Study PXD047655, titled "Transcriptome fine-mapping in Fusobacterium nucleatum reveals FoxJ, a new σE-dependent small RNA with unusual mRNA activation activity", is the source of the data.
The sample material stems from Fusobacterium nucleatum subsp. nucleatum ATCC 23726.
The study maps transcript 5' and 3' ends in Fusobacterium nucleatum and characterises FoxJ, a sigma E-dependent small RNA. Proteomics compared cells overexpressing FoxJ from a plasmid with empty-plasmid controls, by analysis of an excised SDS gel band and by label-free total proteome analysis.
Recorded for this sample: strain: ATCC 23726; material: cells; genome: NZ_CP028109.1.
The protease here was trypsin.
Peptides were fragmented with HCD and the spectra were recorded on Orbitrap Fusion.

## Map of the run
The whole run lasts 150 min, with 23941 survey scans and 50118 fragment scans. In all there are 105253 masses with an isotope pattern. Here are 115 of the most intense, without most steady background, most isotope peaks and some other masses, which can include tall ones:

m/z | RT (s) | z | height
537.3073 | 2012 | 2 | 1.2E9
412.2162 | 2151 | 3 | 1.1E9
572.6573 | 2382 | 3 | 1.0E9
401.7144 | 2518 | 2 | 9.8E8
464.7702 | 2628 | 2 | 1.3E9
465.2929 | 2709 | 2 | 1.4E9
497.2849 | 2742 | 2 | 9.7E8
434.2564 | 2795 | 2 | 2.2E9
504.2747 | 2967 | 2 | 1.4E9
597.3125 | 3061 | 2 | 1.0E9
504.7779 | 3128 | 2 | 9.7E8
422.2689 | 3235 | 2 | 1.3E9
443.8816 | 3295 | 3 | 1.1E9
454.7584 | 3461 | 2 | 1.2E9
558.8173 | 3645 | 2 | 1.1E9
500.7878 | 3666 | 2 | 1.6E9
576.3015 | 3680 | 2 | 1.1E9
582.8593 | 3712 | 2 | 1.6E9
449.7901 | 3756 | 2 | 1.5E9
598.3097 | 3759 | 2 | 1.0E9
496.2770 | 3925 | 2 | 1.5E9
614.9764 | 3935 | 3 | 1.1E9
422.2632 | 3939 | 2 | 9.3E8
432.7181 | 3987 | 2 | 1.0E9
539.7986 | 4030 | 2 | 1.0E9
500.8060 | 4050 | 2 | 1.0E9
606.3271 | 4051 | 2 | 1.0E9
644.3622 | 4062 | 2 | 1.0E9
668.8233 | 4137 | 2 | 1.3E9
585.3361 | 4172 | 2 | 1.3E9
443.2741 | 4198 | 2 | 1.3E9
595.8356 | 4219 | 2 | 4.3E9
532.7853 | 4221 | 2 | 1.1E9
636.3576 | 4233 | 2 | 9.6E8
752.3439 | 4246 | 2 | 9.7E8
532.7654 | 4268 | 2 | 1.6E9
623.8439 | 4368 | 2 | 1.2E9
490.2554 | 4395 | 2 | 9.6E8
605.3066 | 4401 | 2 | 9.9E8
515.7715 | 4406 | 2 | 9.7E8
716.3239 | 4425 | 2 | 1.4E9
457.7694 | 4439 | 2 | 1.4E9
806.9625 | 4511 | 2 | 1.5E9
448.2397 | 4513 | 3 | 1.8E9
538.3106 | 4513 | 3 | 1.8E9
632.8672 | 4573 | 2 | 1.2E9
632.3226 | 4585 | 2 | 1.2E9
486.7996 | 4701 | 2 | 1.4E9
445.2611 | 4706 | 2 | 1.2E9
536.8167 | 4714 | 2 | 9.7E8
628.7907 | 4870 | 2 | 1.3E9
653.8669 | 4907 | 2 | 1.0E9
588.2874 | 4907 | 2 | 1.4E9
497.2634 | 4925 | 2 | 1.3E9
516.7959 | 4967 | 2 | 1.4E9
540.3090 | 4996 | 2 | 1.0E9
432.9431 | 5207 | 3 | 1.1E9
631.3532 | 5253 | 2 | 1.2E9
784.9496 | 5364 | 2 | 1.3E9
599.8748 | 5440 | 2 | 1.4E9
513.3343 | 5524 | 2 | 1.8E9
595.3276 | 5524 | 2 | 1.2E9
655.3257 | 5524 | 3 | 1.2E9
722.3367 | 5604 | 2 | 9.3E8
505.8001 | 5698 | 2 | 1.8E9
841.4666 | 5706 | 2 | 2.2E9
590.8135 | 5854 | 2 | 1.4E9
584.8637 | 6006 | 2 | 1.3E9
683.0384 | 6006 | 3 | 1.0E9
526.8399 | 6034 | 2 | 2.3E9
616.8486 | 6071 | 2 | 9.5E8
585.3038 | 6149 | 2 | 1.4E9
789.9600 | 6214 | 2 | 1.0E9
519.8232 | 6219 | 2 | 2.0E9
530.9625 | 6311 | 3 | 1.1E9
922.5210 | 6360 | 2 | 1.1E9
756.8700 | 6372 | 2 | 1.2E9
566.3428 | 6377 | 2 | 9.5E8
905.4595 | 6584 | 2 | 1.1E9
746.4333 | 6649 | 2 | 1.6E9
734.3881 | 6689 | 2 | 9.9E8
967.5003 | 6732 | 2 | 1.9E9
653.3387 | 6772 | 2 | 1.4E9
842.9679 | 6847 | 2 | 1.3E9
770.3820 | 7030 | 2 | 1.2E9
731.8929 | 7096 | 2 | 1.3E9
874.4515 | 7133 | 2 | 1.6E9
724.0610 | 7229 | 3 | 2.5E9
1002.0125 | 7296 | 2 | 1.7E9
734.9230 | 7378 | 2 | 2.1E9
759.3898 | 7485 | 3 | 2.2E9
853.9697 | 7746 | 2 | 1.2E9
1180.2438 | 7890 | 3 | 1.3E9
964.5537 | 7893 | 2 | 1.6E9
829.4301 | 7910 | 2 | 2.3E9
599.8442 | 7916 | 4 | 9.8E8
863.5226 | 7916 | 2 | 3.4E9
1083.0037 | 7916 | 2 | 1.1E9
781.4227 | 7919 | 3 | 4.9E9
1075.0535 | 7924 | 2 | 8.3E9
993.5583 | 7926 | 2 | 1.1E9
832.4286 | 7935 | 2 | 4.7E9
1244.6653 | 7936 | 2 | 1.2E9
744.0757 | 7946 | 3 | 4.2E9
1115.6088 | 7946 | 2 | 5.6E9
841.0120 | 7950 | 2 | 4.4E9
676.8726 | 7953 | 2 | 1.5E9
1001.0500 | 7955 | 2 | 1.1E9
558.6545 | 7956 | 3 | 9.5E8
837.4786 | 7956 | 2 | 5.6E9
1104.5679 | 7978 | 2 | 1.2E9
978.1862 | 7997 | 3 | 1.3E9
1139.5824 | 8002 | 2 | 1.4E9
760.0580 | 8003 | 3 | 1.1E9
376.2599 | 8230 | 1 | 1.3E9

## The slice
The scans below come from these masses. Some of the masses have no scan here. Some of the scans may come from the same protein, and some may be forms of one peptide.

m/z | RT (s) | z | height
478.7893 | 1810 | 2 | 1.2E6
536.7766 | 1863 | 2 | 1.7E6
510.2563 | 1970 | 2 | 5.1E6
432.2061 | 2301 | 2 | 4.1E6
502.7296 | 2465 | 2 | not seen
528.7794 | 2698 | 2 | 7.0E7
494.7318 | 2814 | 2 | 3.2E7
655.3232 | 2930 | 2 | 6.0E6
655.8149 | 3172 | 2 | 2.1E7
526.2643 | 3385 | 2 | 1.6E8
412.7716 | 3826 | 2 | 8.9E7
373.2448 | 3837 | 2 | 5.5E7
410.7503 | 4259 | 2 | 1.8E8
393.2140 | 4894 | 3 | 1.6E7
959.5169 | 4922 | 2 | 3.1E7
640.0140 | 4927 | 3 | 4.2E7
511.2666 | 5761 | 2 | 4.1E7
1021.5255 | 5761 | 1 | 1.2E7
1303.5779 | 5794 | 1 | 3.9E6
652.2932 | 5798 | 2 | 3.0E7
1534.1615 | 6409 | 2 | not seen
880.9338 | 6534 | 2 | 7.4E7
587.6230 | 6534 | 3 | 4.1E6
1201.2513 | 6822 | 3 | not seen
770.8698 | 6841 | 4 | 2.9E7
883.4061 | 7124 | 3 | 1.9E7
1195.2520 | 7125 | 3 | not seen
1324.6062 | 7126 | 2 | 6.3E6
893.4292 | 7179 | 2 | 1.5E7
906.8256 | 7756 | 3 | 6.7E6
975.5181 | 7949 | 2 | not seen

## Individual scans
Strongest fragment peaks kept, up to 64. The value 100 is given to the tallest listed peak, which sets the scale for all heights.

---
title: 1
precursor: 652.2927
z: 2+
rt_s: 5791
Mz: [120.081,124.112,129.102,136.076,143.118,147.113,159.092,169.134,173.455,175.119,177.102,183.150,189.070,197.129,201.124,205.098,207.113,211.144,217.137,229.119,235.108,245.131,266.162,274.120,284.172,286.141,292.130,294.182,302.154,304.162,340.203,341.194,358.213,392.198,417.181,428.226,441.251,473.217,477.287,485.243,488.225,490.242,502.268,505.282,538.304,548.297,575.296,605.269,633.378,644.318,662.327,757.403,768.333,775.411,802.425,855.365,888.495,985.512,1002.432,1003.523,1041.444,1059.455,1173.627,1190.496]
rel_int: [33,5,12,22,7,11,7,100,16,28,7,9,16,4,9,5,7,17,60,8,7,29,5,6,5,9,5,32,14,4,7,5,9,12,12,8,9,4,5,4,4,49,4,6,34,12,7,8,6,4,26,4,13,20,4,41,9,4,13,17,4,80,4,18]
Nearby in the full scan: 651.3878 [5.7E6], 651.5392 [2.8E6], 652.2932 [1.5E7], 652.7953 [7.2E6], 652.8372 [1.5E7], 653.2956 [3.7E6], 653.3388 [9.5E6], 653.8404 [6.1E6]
Top candidate: LMGFSYDWER, probability 0.99
Protein: Leucine--tRNA ligase (leuS, Q8RIQ3)
Assignments: 120.081 immonium F | 136.076 immonium Y | 159.092 immonium W | 175.119 y1 | 177.102 internal GF-CO | 205.098 internal GF | 207.113 internal FS-CO | 217.137 a2 | 235.108 internal FS | 245.131 b2 | 274.120 internal GFS-H2O | 292.130 internal GFS | 302.154 b3 | 304.162 y2 | 473.217 y3-NH3 | 490.242 y3 | 605.269 y4 | 768.333 y5 | 855.365 y6 | 1002.432 y7 | 1041.444 y8-H2O | 1059.455 y8 | 1190.496 y9
Looks chimeric with: MGIDLLSFSGHK/2 at m/z 652.84, with 147.113 y1 | 189.070 b2 | 284.172 y2 | 341.194 y3 | 417.181 b4 | 428.226 y4 | 575.296 y5 | 662.327 y6 | 775.411 y7 | 888.495 y8 | 1003.523 y9 | 1173.627 y11

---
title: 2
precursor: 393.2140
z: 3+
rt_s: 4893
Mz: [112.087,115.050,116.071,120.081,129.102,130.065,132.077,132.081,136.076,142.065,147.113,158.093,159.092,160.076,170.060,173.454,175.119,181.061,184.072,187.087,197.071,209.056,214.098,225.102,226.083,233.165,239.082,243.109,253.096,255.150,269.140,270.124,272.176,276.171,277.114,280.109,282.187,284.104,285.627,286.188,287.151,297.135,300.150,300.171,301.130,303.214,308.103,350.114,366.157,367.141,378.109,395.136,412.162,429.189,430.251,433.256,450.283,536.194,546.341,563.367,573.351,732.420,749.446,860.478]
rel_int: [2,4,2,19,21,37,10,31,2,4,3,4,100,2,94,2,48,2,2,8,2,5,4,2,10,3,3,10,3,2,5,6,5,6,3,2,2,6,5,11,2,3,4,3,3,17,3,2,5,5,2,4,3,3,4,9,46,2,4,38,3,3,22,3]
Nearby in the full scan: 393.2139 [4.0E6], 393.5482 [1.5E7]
Top candidate: WNQWLFKR, probability 0.99
Protein: Leucine--tRNA ligase (leuS, Q8RIQ3)
Assignments: 112.087 immonium R-NH3 | 120.081 immonium F | 158.093 y1-NH3 | 159.092 immonium W | 175.119 y1 | 243.109 internal NQ | 272.176 internal WL-CO | 276.171 internal FK | 282.187 y4^2 | 284.104 b2-NH3 | 286.188 y2-NH3 | 300.171 internal WL | 301.130 b2 | 303.214 y2 | 412.162 b3-NH3 | 429.189 b3 | 433.256 y3-NH3 | 450.283 y3 | 546.341 y4-NH3 | 563.367 y4 | 732.420 y5-NH3 | 749.446 y5 | 860.478 y6-NH3

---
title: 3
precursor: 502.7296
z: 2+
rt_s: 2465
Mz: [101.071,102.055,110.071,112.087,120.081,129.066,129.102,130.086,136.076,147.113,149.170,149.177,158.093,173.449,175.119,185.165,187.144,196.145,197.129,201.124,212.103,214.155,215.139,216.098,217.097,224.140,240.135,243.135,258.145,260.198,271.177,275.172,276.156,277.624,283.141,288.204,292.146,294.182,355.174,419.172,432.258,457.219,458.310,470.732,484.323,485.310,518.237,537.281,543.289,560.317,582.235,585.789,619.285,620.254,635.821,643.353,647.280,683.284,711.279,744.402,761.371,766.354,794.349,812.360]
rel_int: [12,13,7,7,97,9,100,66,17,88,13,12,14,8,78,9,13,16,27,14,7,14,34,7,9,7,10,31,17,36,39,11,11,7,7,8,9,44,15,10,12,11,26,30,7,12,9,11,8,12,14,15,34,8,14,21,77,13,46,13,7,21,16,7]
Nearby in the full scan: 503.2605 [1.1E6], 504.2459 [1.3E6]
Top candidate: M[Oxidation]RDYEFK, probability 0.98
Protein: Leucine--tRNA ligase (leuS, Q8RIQ3)
Assignments: 102.055 immonium E | 112.087 immonium R-NH3 | 120.081 immonium F | 129.102 y1-H2O | 130.086 y1-NH3 | 136.076 immonium Y | 147.113 y1 | 294.182 y2 | 355.174 b3-CH4SO | 419.172 b3 | 470.732 prec-CH4SO^2 | 518.237 b4-CH4SO | 582.235 b4 | 647.280 b5-CH4SO | 683.284 a5 | 711.279 b5 | 794.349 b6-CH4SO

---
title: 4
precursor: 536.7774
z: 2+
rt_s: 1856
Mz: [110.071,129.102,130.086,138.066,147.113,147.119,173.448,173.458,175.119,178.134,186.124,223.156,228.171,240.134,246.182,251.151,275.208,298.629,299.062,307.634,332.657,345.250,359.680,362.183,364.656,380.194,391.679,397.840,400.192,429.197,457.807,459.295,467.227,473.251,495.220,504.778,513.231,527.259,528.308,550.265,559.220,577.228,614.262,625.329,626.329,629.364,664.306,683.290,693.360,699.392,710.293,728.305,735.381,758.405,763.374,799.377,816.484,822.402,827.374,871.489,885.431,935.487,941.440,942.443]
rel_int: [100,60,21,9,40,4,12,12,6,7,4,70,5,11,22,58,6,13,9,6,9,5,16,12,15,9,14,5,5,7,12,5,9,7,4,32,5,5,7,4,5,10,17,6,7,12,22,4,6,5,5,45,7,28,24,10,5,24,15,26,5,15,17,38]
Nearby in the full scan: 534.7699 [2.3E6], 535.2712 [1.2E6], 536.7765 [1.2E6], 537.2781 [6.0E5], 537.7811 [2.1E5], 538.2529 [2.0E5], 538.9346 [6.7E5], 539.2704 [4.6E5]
Top candidate: HLESM[Oxidation]NVVK, probability 0.99
Protein: a variant or close relative of Leucine--tRNA ligase (leuS, Q8RIQ3)
Assignments: 110.071 immonium H | 129.102 y1-H2O | 130.086 y1-NH3 | 147.113 y1 | 223.156 a2 | 228.171 y2-H2O | 246.182 y2 | 251.151 b2 | 298.629 b5-H2O^2 | 307.634 b5^2 | 345.250 y3 | 362.183 b3-H2O | 364.656 b6^2 | 380.194 b3 | 459.295 y4 | 467.227 b4 | 504.778 prec-CH4SO^2 | 550.265 b5-CH4SO | 614.262 b5 | 629.364 y6-CH4SO | 664.306 b6-CH4SO | 693.360 y6 | 710.293 b6-H2O | 728.305 b6 | 758.405 y7-CH4SO | 763.374 b7-CH4SO | 799.377 a7 | 822.402 y7 | 827.374 b7 | 871.489 y8-CH4SO | 935.487 y8

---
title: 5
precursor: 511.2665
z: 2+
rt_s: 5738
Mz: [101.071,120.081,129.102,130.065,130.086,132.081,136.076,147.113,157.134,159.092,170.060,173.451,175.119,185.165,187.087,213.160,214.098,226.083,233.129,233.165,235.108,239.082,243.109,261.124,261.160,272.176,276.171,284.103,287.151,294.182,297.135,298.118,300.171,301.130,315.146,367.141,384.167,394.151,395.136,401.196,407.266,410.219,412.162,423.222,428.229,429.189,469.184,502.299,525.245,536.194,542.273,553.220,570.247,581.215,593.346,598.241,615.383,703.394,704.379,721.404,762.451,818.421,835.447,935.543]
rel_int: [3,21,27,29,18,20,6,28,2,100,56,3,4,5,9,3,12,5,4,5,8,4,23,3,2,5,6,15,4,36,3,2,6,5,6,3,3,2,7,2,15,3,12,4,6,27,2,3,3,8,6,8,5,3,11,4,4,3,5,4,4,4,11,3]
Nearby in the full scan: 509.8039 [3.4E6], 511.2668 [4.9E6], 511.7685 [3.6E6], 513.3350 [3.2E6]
Compared with scan 2, the neutral mass is about 156.10 Da lighter. Recurring here: scan 2's b2 and b3. Moved by the same mass: scan 2's y2 to 147.113 (y1 here), y3 to 294.182 (y2 here), y4 to 407.266 (y3 here), y5 to 593.346 (y4 here).
Top candidate: WNQWLFK, probability 0.99
Protein: Leucine--tRNA ligase (leuS, Q8RIQ3)
Assignments: 101.071 immonium Q | 120.081 immonium F | 129.102 y1-H2O | 130.086 y1-NH3 | 147.113 y1 | 159.092 immonium W | 233.165 internal LF-CO | 243.109 internal NQ | 261.160 internal LF | 272.176 internal WL-CO | 276.171 y2-H2O | 284.103 b2-NH3 | 287.151 internal QW-CO | 294.182 y2 | 300.171 internal WL | 301.130 b2 | 315.146 internal QW | 401.196 a3 | 407.266 y3 | 412.162 b3-NH3 | 428.229 internal QWL | 429.189 b3 | 542.273 internal NQWL | 593.346 y4 | 598.241 b4-NH3 | 704.379 y5-NH3 | 721.404 y5 | 818.421 y6-NH3 | 835.447 y6

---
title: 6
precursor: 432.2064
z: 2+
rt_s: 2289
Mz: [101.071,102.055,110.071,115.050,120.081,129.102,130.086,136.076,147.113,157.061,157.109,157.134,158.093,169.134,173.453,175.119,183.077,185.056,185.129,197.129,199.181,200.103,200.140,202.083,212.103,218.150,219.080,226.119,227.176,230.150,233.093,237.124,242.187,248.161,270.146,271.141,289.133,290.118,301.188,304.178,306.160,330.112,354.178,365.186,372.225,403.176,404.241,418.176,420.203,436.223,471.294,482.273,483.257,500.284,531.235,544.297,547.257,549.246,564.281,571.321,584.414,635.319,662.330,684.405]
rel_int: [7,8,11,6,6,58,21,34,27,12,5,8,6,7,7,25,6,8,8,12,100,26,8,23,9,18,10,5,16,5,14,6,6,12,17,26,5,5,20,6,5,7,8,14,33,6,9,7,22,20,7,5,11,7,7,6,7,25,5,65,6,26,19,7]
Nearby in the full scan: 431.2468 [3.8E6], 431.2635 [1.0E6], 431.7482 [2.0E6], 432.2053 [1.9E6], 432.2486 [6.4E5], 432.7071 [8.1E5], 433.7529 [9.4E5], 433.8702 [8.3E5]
Top candidate: SNIENMR, probability 0.99
Protein: Leucine--tRNA ligase (leuS, Q8RIQ3)
Assignments: 102.055 immonium E | 157.109 y1-H2O | 158.093 y1-NH3 | 175.119 y1 | 185.056 b2-NH3 | 202.083 b2 | 289.133 y2-NH3 | 306.160 y2 | 403.176 y3-NH3 | 420.203 y3 | 531.235 y4-H2O | 549.246 y4 | 662.330 y5
Looks chimeric with: LIAQAM[Oxidation]AK/2 at m/z 431.25, with 147.113 y1 | 218.150 y2 | 227.176 b2 | 365.186 y3 | 436.223 y4 | 564.281 y5 | 635.319 y6

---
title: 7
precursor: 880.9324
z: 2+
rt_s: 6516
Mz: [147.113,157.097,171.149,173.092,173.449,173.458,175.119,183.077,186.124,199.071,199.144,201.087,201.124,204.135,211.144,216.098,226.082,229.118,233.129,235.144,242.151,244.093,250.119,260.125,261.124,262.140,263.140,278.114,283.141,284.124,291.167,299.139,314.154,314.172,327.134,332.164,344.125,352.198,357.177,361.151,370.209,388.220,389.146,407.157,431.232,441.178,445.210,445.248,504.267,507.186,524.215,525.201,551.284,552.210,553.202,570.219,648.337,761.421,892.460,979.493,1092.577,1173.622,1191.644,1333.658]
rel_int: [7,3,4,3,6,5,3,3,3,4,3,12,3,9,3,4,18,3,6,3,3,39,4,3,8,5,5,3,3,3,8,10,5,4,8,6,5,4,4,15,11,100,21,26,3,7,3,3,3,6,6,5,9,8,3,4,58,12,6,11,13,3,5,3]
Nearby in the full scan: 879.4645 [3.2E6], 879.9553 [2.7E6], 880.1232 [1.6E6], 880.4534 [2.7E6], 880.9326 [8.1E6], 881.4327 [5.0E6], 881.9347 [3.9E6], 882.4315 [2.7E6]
Top candidate: ENYYVLSMLPYPSGK, probability 0.99
Protein: Leucine--tRNA ligase (leuS, Q8RIQ3)
Assignments: 147.113 y1 | 186.124 y2-H2O | 201.124 internal LS | 204.135 y2 | 211.144 internal LP | 216.098 a2 | 226.082 b2-H2O | 233.129 internal PY-CO | 235.144 internal YV-CO | 244.093 b2 | 250.119 internal NY-CO | 261.124 internal PY | 263.140 internal YV | 278.114 internal NY | 291.167 y3 | 299.139 internal YY-CO | 314.154 internal LSM-H2O | 327.134 internal YY | 332.164 internal LSM | 370.209 y4-H2O | 388.220 y4 | 389.146 b3-H2O | 407.157 b3 | 431.232 internal VLSM | 441.178 internal NYY | 445.210 internal PYPS | 445.248 internal LSML | 551.284 y5 | 552.210 b4-H2O | 570.219 b4 | 648.337 y6 | 761.421 y7 | 892.460 y8 | 979.493 y9 | 1092.577 y10 | 1191.644 y11

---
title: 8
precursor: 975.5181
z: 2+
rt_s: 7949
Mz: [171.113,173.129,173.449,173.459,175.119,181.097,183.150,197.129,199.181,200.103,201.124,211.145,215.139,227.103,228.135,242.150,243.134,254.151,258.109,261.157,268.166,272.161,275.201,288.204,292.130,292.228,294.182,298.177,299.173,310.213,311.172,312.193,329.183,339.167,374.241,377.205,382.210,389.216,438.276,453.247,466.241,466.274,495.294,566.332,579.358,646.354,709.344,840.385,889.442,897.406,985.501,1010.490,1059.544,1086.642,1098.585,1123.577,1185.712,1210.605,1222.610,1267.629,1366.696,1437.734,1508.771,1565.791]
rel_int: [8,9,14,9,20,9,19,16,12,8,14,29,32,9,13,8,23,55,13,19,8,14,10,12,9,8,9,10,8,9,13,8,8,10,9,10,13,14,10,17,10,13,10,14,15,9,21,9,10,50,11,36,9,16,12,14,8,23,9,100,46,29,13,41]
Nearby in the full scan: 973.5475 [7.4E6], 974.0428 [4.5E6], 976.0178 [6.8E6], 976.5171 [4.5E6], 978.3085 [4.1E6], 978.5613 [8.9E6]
Top candidate: GTLIGAAVGSLLGMGWGAYR, probability 0.99
Protein: OmpA family protein (pdsO, D5REW7)
Assignments: 171.113 internal IG | 173.129 internal SL-CO | 175.119 y1 | 197.129 internal TL-H2O | 200.103 internal GAA | 201.124 internal SL | 215.139 internal TL | 228.135 internal AVG | 242.150 internal IGA | 254.151 b3-H2O | 272.161 b3 | 292.130 internal GAY | 299.173 internal GAAV | 466.241 y4 | 495.294 b6-H2O | 566.332 b7-H2O | 709.344 y6 | 840.385 y7 | 897.406 y8 | 1010.490 y9 | 1123.577 y10 | 1210.605 y11 | 1267.629 y12 | 1366.696 y13 | 1437.734 y14 | 1508.771 y15 | 1565.791 y16

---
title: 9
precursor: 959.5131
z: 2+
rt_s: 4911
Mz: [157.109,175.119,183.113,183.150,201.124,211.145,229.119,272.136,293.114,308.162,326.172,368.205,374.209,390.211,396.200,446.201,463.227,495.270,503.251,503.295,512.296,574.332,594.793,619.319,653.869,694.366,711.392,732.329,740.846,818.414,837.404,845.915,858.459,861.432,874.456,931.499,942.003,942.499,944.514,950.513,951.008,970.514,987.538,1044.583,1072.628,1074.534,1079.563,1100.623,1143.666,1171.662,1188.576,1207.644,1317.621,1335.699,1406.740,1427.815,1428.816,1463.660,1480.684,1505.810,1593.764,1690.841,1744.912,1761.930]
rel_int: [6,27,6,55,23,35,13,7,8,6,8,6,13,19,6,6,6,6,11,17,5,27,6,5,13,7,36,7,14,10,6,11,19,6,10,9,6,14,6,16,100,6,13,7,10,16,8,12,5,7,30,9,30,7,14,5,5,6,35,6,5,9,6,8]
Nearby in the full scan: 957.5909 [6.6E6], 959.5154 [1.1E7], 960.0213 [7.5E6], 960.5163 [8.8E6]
Top candidate: RANAVAQYLIAQGVSSNR, probability 0.99
Protein: OmpA family protein (pdsO, D5REW7)
Assignments: 157.109 y1-H2O | 175.119 y1 | 272.136 y2-NH3 | 396.200 b4-NH3 | 446.201 y4-NH3 | 463.227 y4 | 495.270 b5-NH3 | 512.296 b5 | 619.319 y6 | 694.366 b7-NH3 | 711.392 b7 | 818.414 y8 | 874.456 b8 | 931.499 y9 | 950.513 prec-H2O^2 | 951.008 prec-NH3^2 | 970.514 b9-NH3 | 987.538 b9 | 1044.583 y10 | 1072.628 a10 | 1100.623 b10 | 1143.666 a11 | 1171.662 b11 | 1207.644 y11 | 1335.699 y12 | 1406.740 y13 | 1505.810 y14 | 1744.912 y17-NH3 | 1761.930 y17
Looks chimeric with: EVPIYENDTFHALSQR/2 at m/z 959.97, with 229.119 b2 | 326.172 b3 | 390.211 y3 | 503.295 y4 | 574.332 y5 | 858.459 y7 | 1074.534 y9 | 1188.576 y10 | 1317.621 y11 | 1480.684 y12 | 1593.764 y13

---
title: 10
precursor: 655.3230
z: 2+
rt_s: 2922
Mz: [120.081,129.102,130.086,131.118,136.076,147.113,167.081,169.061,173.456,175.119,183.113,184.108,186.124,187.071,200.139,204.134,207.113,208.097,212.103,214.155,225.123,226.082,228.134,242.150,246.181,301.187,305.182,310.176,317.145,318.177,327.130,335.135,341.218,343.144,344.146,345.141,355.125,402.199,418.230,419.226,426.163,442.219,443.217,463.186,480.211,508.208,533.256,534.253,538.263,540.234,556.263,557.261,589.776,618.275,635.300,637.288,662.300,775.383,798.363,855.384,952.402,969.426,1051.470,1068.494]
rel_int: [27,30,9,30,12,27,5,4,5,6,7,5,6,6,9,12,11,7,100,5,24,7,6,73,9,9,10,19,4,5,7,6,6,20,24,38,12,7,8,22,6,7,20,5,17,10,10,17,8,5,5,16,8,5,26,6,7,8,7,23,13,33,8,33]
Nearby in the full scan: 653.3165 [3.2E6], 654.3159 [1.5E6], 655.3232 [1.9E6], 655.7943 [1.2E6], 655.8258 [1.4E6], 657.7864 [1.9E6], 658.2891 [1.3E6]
Top candidate: IQVNGYTDNTGK, probability 0.99
Protein: OmpA family protein (pdsO, D5REW7)
Assignments: 129.102 y1-H2O | 130.086 y1-NH3 | 136.076 immonium Y | 147.113 y1 | 186.124 y2-H2O | 200.139 internal QV-CO | 204.134 y2 | 214.155 a2 | 225.123 b2-NH3 | 228.134 internal QV | 242.150 b2 | 305.182 y3 | 335.135 internal NGY | 341.218 b3 | 402.199 y4-NH3 | 419.226 y4 | 534.253 y5 | 589.776 y11-H2O^2 | 618.275 y6-NH3 | 635.300 y6 | 798.363 y7 | 855.384 y8 | 952.402 y9-NH3 | 969.426 y9 | 1051.470 y10-NH3 | 1068.494 y10

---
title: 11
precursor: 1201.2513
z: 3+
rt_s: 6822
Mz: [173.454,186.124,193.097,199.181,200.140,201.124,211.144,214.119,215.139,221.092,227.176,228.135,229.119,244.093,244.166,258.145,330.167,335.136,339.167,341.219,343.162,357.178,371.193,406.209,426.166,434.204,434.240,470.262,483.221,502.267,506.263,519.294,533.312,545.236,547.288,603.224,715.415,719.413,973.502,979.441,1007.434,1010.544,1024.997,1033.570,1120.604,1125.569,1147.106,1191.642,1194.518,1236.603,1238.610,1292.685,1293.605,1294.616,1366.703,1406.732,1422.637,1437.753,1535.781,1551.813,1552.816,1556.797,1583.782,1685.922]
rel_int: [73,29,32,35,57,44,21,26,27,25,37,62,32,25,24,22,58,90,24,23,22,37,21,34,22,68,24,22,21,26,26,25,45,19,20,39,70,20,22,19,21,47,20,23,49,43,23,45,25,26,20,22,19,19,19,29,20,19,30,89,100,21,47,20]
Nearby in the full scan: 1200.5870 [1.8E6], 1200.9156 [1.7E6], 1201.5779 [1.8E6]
Top candidate: GYNVLQPM[Oxidation]GWDSFGLPAENAAIQN[Deamidated]GTHPAIWTK isolated at M+1, probability 0.90
Protein: Leucine--tRNA ligase (leuS, Q8RIQ3)
Assignments: 193.097 a2 | 221.092 b2 | 335.136 b3 | 341.219 internal VLQ | 357.178 internal IQN[Deamidated] | 406.209 a4 | 434.204 b4 | 434.240 y3 | 483.221 internal PAENA | 519.294 a5 | 547.288 b5 | 603.224 internal PM[Oxidation]GWD | 715.415 y6 | 1010.544 y9 | 1125.569 y10 | 1236.603 y11-NH3 | 1366.703 y12 | 1437.753 y13

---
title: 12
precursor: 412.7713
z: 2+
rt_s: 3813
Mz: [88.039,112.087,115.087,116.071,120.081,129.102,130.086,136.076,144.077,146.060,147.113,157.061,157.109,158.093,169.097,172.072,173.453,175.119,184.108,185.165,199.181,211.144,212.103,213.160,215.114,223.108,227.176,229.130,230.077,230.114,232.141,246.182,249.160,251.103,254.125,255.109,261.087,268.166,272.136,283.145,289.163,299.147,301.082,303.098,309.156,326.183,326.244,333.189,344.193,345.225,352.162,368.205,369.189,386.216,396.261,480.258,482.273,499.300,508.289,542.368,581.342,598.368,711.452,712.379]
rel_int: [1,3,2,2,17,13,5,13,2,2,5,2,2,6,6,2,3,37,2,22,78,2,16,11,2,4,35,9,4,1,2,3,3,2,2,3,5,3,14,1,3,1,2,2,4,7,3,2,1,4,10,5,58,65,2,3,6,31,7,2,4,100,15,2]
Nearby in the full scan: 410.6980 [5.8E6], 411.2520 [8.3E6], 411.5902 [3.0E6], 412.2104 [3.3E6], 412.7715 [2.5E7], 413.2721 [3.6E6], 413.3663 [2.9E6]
Top candidate: IIVIPNR, probability 0.99
Protein: a variant or close relative of Leucine--tRNA ligase (leuS, Q8RIQ3)
Assignments: 112.087 immonium R-NH3 | 157.109 y1-H2O | 158.093 y1-NH3 | 175.119 y1 | 184.108 internal PN-CO | 185.165 internal IV-CO | 199.181 a2 | 211.144 internal IP | 212.103 internal PN | 213.160 internal IV | 227.176 b2 | 272.136 y2-NH3 | 289.163 y2 | 326.244 b3 | 368.205 y3-H2O | 369.189 y3-NH3 | 386.216 y3 | 482.273 y4-NH3 | 499.300 y4 | 581.342 y5-NH3 | 598.368 y5 | 711.452 y6

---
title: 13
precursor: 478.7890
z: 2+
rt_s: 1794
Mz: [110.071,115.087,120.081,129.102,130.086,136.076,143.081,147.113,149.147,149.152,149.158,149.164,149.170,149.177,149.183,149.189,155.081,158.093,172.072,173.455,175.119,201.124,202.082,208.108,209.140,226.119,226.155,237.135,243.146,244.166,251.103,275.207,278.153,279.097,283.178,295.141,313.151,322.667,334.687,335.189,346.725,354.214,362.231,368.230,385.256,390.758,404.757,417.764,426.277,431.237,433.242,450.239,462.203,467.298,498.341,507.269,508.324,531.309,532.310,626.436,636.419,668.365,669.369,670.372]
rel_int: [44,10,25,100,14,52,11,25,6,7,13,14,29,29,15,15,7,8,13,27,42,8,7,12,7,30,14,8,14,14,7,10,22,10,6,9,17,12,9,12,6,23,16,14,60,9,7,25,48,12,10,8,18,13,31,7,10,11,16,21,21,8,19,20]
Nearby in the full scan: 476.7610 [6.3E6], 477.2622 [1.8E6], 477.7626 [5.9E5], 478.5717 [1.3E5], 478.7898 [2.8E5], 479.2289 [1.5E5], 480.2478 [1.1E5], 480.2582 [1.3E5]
Top candidate: unknown

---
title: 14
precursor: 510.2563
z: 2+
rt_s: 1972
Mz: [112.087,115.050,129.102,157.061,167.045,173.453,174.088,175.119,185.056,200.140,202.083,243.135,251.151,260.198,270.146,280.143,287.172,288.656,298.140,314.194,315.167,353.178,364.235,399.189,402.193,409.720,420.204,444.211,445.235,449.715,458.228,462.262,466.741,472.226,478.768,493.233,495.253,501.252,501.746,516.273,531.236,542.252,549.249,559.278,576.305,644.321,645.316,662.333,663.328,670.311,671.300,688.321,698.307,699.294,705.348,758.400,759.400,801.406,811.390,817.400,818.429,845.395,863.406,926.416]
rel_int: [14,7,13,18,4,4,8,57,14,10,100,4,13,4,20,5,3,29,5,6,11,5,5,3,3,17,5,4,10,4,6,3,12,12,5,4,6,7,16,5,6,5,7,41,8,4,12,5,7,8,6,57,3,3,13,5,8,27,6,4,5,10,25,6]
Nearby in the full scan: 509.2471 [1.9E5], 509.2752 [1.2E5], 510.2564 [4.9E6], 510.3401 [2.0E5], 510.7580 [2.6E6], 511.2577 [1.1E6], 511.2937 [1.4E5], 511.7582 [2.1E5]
Compared with scan 6, the neutral mass is about 156.10 Da heavier. Recurring here: scan 6's b2 and y1. Shifted by that mass: that scan's y2 to 462.262 (y3 here), y3 to 576.305 (y4 here), y4 to 705.348 (y5 here), y5 to 818.429 (y6 here).
Top candidate: SNIENMRR, probability 0.99
Protein: Leucine--tRNA ligase (leuS, Q8RIQ3)
Assignments: 112.087 immonium R-NH3 | 174.088 a2 | 175.119 y1 | 185.056 b2-NH3 | 202.083 b2 | 243.135 internal IE | 280.143 y4-NH3^2 | 287.172 a3 | 288.656 y4^2 | 298.140 b3-NH3 | 314.194 y2-NH3 | 315.167 b3 | 353.178 y5^2 | 402.193 internal NMR | 409.720 y6^2 | 444.211 b4 | 445.235 y3-NH3 | 458.228 y7-NH3^2 | 462.262 y3 | 466.741 y7^2 | 501.252 prec-H2O^2 | 501.746 prec-NH3^2 | 531.236 internal ENMR | 559.278 y4-NH3 | 576.305 y4 | 688.321 y5-NH3 | 705.348 y5 | 801.406 y6-NH3 | 817.400 a7 | 818.429 y6 | 845.395 b7

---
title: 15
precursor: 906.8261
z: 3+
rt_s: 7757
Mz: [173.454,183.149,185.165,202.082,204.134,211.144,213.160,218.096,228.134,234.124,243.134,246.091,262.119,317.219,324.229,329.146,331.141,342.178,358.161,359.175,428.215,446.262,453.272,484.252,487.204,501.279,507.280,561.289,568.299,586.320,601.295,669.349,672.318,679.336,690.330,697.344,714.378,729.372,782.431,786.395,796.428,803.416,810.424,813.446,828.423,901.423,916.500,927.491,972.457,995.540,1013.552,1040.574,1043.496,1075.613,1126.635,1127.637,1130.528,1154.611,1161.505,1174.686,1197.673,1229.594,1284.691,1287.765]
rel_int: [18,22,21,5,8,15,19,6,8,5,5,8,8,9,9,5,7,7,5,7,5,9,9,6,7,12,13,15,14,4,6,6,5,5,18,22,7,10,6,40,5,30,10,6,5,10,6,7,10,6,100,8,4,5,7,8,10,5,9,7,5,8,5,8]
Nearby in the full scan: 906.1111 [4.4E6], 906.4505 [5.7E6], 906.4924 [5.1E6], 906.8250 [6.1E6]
Top candidate: no confident match

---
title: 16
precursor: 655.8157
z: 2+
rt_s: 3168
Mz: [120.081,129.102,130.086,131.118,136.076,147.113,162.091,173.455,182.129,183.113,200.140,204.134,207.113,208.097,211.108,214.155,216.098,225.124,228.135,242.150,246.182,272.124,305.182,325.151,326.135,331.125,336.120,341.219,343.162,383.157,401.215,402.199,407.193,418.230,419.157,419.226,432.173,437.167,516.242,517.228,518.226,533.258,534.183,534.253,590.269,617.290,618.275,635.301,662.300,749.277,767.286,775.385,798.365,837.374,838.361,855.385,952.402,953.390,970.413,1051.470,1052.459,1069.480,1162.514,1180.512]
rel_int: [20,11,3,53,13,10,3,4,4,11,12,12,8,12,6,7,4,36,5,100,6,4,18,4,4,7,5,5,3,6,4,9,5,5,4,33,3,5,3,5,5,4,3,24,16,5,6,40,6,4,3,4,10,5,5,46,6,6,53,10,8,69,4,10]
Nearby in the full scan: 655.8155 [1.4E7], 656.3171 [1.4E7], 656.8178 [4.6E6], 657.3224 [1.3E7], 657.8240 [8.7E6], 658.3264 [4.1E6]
Relative to scan 10, this peptide measures about 0.99 Da heavier. Recurring here: scan 10's y1, y2, y3, y4, y5, y6, y7 and y8. Shifted by that mass: that scan's y9 to 970.413, y10 to 1069.480.
Top candidate: IQVN[Deamidated]GYTDNTGK, probability 0.99
Protein: OmpA family protein (pdsO, D5REW7)
Assignments: 129.102 y1-H2O | 130.086 y1-NH3 | 136.076 immonium Y | 147.113 y1 | 200.140 internal QV-CO | 204.134 y2 | 214.155 a2 | 216.098 internal NT | 225.124 b2-NH3 | 228.135 internal QV | 242.150 b2 | 272.124 internal VN[Deamidated]G | 305.182 y3 | 331.125 internal TDN | 336.120 internal N[Deamidated]GY | 341.219 b3 | 343.162 internal QVN[Deamidated] | 401.215 y4-H2O | 402.199 y4-NH3 | 419.226 y4 | 432.173 internal TDNT | 437.167 internal N[Deamidated]GYT | 516.242 y5-H2O | 517.228 y5-NH3 | 534.253 y5 | 590.269 y11-H2O^2 | 617.290 y6-H2O | 618.275 y6-NH3 | 635.301 y6 | 798.365 y7 | 837.374 y8-H2O | 838.361 y8-NH3 | 855.385 y8 | 952.402 y9-H2O | 953.390 y9-NH3 | 970.413 y9 | 1051.470 y10-H2O | 1052.459 y10-NH3 | 1069.480 y10 | 1180.512 y11-NH3

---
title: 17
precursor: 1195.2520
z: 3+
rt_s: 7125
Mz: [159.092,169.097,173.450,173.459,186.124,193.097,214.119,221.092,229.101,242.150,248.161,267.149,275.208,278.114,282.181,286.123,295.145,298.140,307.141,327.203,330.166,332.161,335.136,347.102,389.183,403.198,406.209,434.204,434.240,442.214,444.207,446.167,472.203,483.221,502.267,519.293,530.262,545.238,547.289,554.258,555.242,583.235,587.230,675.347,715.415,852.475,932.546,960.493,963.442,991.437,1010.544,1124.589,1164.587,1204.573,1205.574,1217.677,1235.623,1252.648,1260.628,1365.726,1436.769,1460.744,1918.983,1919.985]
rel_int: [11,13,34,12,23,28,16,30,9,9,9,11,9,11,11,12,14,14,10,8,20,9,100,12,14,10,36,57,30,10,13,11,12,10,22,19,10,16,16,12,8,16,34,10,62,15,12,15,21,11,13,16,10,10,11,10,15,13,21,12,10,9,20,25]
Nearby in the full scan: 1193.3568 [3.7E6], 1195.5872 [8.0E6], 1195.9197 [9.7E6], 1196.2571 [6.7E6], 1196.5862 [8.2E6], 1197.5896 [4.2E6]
Top candidate: GYNVLQPMGWDSFGLPAENAAIQNGTHPAIWTK, probability 0.90
Protein: Leucine--tRNA ligase (leuS, Q8RIQ3)
Assignments: 159.092 immonium W | 169.097 internal PA | 186.124 internal NV-CO | 193.097 a2 | 214.119 internal NV | 221.092 b2 | 229.101 internal PM | 242.150 internal LQ | 248.161 y2 | 278.114 internal YN | 282.181 internal LPA | 286.123 internal PMG | 298.140 internal PAE | 307.141 a3 | 327.203 internal NVL | 335.136 b3 | 406.209 a4 | 434.204 b4 | 434.240 y3 | 446.167 internal GWDS | 472.203 internal PMGW | 483.221 internal PAENA | 519.293 a5 | 530.262 b5-NH3 | 547.289 b5 | 554.258 internal PAENAA | 587.230 internal PMGWD | 675.347 b6 | 715.415 y6 | 852.475 y7 | 1010.544 y9 | 1124.589 y10 | 1235.623 y11-NH3 | 1252.648 y11 | 1365.726 y12 | 1436.769 y13 | 1918.983 y18 | 1919.985 y18 isotope

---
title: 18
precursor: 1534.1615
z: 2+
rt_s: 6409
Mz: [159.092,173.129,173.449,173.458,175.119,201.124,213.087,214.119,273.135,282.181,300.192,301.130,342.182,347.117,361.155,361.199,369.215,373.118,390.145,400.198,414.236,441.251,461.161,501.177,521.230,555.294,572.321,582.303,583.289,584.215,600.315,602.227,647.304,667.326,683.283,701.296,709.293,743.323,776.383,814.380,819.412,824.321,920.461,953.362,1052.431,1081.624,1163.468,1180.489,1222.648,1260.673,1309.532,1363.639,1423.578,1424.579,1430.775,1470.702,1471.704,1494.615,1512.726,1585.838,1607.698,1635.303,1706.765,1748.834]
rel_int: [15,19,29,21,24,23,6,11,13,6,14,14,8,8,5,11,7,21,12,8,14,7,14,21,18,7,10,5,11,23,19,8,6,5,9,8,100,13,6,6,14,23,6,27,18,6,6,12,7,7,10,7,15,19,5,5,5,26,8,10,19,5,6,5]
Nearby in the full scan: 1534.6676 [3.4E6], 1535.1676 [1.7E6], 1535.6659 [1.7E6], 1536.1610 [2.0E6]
Top candidate: SLVNWC[Carbamidomethyl]PDC[Carbamidomethyl]QTVLANEQVEDGMC[Carbamidomethyl]WR, probability 0.99
Protein: Leucine--tRNA ligase (leuS, Q8RIQ3)
Assignments: 159.092 immonium W | 173.129 a2 | 175.119 y1 | 201.124 b2 | 213.087 internal PD | 214.119 internal VN | 273.135 internal NW-CO | 282.181 b3-H2O | 300.192 b3 | 301.130 internal NW | 347.117 internal WC[Carbamidomethyl] | 361.199 y2 | 373.118 internal C[Carbamidomethyl]PD | 390.145 internal C[Carbamidomethyl]QT | 400.198 internal VNW | 414.236 b4 | 461.161 internal NWC[Carbamidomethyl] | 501.177 internal PDC[Carbamidomethyl]Q | 521.230 y3 | 572.321 a5 | 582.303 b5-H2O | 583.289 b5-NH3 | 600.315 b5 | 602.227 internal PDC[Carbamidomethyl]QT | 701.296 internal PDC[Carbamidomethyl]QTV | 709.293 y5 | 743.323 b6-NH3 | 824.321 y6 | 953.362 y7 | 1052.431 y8 | 1163.468 y9-NH3 | 1180.489 y9 | 1309.532 y10 | 1423.578 y11 | 1424.579 y11 isotope | 1494.615 y12 | 1607.698 y13 | 1706.765 y14

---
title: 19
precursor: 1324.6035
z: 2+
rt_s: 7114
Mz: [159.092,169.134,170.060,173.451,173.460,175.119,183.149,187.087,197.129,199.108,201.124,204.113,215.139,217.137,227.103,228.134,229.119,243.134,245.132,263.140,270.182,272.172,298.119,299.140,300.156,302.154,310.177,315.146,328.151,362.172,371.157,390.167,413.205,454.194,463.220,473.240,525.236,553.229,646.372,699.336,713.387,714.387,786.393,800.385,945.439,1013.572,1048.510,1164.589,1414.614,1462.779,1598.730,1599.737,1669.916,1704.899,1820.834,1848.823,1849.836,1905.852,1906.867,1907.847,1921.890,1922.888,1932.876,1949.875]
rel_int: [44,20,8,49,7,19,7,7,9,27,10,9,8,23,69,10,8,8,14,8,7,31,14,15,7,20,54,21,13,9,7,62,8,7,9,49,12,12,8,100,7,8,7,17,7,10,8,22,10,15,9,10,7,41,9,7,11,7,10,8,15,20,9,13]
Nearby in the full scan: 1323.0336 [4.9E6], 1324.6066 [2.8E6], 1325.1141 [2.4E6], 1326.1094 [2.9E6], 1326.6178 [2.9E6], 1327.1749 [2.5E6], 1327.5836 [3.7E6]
Top candidate: LMGFSYDWEREIASYTPEYYK, probability 0.90
Protein: Leucine--tRNA ligase (leuS, Q8RIQ3)
Assignments: 159.092 immonium W | 217.137 a2 | 245.132 b2 | 302.154 b3 | 310.177 y2 | 328.151 internal TPE | 362.172 internal YTP | 390.167 internal PEY | 473.240 y3 | 553.229 internal PEYY | 699.336 y5 | 800.385 y6 | 945.439 y7-H2O | 1414.614 b11 | 1598.730 b13 | 1599.737 b13 isotope | 1820.834 a15 | 1848.823 b15 | 1849.836 b15 isotope | 1921.890 a16 | 1922.888 a16 isotope | 1949.875 b16

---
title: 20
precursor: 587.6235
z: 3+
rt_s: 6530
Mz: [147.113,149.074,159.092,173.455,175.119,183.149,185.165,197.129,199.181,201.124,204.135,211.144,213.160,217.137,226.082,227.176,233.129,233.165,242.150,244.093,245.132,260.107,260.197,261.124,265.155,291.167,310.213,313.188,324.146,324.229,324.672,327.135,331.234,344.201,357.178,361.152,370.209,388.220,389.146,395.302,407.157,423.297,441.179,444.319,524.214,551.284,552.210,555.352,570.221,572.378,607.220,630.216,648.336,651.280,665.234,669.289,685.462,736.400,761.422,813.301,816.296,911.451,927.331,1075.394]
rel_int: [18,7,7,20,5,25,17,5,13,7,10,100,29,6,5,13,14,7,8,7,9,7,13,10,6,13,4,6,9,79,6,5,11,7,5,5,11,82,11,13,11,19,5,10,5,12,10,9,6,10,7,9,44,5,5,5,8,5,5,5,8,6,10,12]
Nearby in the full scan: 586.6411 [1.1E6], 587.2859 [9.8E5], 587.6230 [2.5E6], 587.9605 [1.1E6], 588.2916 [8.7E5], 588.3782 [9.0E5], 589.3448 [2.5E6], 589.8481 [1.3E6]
The same neutral mass as scan 7, in a different charge state and at about the same time. Recurring here: scan 7's b4, y1, y2, y3, y4, y5, y6 and y7.
Top candidate: ENYYVLSMLPYPSGK, probability 0.99
Protein: Leucine--tRNA ligase (leuS, Q8RIQ3)
Assignments: 147.113 y1 | 204.135 y2 | 226.082 b2-H2O | 244.093 b2 | 291.167 y3 | 324.672 y6^2 | 370.209 y4-H2O | 388.220 y4 | 389.146 b3-H2O | 407.157 b3 | 441.179 internal NYY | 551.284 y5 | 552.210 b4-H2O | 570.221 b4 | 648.336 y6 | 651.280 b5-H2O | 669.289 b5 | 761.422 y7

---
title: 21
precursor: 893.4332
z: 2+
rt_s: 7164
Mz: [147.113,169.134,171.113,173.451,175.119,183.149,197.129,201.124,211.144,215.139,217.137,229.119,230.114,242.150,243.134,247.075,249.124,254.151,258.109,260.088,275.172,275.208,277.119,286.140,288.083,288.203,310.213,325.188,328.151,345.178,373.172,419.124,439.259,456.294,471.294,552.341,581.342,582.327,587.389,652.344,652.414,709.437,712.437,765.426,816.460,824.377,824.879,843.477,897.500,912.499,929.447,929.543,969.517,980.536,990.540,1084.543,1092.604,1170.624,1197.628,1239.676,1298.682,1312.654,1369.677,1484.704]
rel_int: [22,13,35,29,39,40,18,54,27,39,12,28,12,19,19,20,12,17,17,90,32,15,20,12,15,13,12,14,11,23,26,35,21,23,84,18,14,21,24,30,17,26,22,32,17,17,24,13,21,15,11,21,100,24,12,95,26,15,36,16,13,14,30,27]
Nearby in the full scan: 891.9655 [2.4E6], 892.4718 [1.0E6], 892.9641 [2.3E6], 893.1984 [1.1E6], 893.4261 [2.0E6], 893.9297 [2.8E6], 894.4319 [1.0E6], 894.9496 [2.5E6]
Top candidate: AVMDGDIDGFINSYLR, probability 0.90
Protein: Peptide chain release factor 2 (prfB, A0ABN5J3X0)
Assignments: 171.113 b2 | 175.119 y1 | 286.140 internal GDI | 288.083 internal DGD | 288.203 y2 | 419.124 internal MDGD | 652.344 y5 | 765.426 y6 | 912.499 y7 | 969.517 y8 | 1084.543 y9 | 1197.628 y10 | 1312.654 y11 | 1369.677 y12 | 1484.704 y13

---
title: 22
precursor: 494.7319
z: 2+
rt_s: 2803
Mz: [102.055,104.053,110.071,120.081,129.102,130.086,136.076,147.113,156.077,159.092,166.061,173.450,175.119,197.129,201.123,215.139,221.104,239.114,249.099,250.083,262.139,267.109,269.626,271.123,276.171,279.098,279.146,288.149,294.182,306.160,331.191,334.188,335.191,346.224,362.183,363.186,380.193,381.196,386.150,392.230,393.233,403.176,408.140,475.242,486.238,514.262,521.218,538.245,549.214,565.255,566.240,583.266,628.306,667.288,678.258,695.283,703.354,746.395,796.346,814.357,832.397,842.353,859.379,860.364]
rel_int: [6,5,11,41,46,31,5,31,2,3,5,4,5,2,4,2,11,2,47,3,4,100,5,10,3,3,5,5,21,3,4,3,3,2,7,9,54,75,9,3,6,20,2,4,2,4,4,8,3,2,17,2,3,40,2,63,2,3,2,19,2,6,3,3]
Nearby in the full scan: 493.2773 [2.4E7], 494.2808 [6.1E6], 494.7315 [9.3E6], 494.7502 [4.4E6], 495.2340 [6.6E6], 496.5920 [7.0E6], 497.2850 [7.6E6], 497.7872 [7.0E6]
Relative to scan 3, this peptide measures about 16.00 Da lighter. The peaks in common include that scan's y1 and y2. Shifted by that mass: that scan's b3 to 403.176, b4 to 566.240, b5 to 695.283.
Top candidate: MRDYEFK, probability 0.99
Protein: Leucine--tRNA ligase (leuS, Q8RIQ3)
Assignments: 102.055 immonium E | 104.053 immonium M | 120.081 immonium F | 129.102 y1-H2O | 130.086 y1-NH3 | 136.076 immonium Y | 147.113 y1 | 271.123 b2-NH3 | 276.171 y2-H2O | 288.149 b2 | 294.182 y2 | 386.150 b3-NH3 | 403.176 b3 | 408.140 internal DYE | 538.245 a4 | 549.214 b4-NH3 | 566.240 b4 | 667.288 a5 | 678.258 b5-NH3 | 695.283 b5 | 814.357 a6 | 842.353 b6

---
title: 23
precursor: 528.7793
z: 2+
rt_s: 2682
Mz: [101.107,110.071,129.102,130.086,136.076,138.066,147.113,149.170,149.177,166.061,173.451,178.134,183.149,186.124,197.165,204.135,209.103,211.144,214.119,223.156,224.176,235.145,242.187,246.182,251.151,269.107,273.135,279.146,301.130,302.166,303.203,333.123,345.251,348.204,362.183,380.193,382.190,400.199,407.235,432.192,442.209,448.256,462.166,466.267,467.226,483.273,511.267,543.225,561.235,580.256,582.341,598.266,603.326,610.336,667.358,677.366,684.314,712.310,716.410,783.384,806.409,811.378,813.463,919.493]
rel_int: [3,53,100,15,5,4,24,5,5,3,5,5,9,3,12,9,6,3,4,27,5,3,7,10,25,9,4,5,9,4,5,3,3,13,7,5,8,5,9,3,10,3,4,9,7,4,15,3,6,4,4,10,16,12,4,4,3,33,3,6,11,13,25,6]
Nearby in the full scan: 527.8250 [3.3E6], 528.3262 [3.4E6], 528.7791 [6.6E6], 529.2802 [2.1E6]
Against scan 4, the neutral mass is about 16.00 Da lighter. The peaks in common include scan 4's b2, b3, b4, y1, y2 and y3. Shifted by that mass: that scan's b5 to 598.266, b6 to 712.310, b7 to 811.378, y6 to 677.366, y7 to 806.409.
Top candidate: HLESMNVVK, probability 0.99
Protein: a variant or close relative of Leucine--tRNA ligase (leuS, Q8RIQ3)
Assignments: 101.107 immonium K | 110.071 immonium H | 129.102 y1-H2O | 130.086 y1-NH3 | 147.113 y1 | 223.156 a2 | 246.182 y2 | 251.151 b2 | 333.123 internal SMN | 345.251 y3 | 362.183 b3-H2O | 380.193 b3 | 432.192 internal SMNV | 462.166 internal ESMN | 467.226 b4 | 580.256 b5-H2O | 598.266 b5 | 677.366 y6 | 684.314 a6 | 712.310 b6 | 783.384 a7 | 806.409 y7 | 811.378 b7 | 919.493 y8
Looks chimeric with: KIPIHYVGK/2 at m/z 527.83, with 204.135 y2 | 242.187 b2 | 303.203 y3 | 466.267 y4 | 603.326 y5 | 716.410 y6 | 813.463 y7

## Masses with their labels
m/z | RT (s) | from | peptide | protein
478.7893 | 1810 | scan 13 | unassigned | -
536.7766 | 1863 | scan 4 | HLESM[Oxidation]NVVK | a variant or close relative of leuS
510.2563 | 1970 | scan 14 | SNIENMRR | leuS
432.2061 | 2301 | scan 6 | SNIENMR | leuS
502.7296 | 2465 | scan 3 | M[Oxidation]RDYEFK | leuS
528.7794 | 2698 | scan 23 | HLESMNVVK | a variant or close relative of leuS
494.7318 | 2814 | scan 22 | MRDYEFK | leuS
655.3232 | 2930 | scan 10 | IQVNGYTDNTGK | pdsO
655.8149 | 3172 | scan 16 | IQVN[Deamidated]GYTDNTGK | pdsO
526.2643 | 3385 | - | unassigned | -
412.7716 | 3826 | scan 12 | IIVIPNR | a variant or close relative of leuS
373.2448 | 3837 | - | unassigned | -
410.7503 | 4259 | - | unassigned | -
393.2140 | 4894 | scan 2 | WNQWLFKR | leuS
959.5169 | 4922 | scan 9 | RANAVAQYLIAQGVSSNR | pdsO
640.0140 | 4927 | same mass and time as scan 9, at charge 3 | RANAVAQYLIAQGVSSNR | pdsO
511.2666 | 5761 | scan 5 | WNQWLFK | leuS
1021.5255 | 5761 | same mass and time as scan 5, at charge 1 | WNQWLFK | leuS
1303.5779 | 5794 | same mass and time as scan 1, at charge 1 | LMGFSYDWER | leuS
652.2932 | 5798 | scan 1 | LMGFSYDWER | leuS
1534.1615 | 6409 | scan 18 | SLVNWC[Carbamidomethyl]PDC[Carbamidomethyl]QTVLANEQVEDGMC[Carbamidomethyl]WR | leuS
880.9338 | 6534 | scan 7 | ENYYVLSMLPYPSGK | leuS
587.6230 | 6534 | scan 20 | ENYYVLSMLPYPSGK | leuS
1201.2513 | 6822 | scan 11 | GYNVLQPM[Oxidation]GWDSFGLPAENAAIQN[Deamidated]GTHPAIWTK isolated at M+1 | leuS
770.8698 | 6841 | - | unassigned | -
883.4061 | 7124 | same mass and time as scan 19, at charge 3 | LMGFSYDWEREIASYTPEYYK | leuS
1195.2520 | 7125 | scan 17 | GYNVLQPMGWDSFGLPAENAAIQNGTHPAIWTK | leuS
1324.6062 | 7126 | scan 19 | LMGFSYDWEREIASYTPEYYK | leuS
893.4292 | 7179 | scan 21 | AVMDGDIDGFINSYLR | prfB
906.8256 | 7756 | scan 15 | unassigned | -
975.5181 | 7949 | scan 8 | GTLIGAAVGSLLGMGWGAYR | pdsO

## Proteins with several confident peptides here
- Scans 1, 2, 3, 4, 5, 6, 7, 11, 12, 14, 17, 18, 19, 20, 22 and 23: 12 peptides of Leucine--tRNA ligase (leuS, Q8RIQ3) or of its close relatives.
- Scans 8, 9, 10 and 16: 3 peptides of OmpA family protein (pdsO, D5REW7). These scans cover residues 50-69, 134-145 and 156-173 of its 208 residues.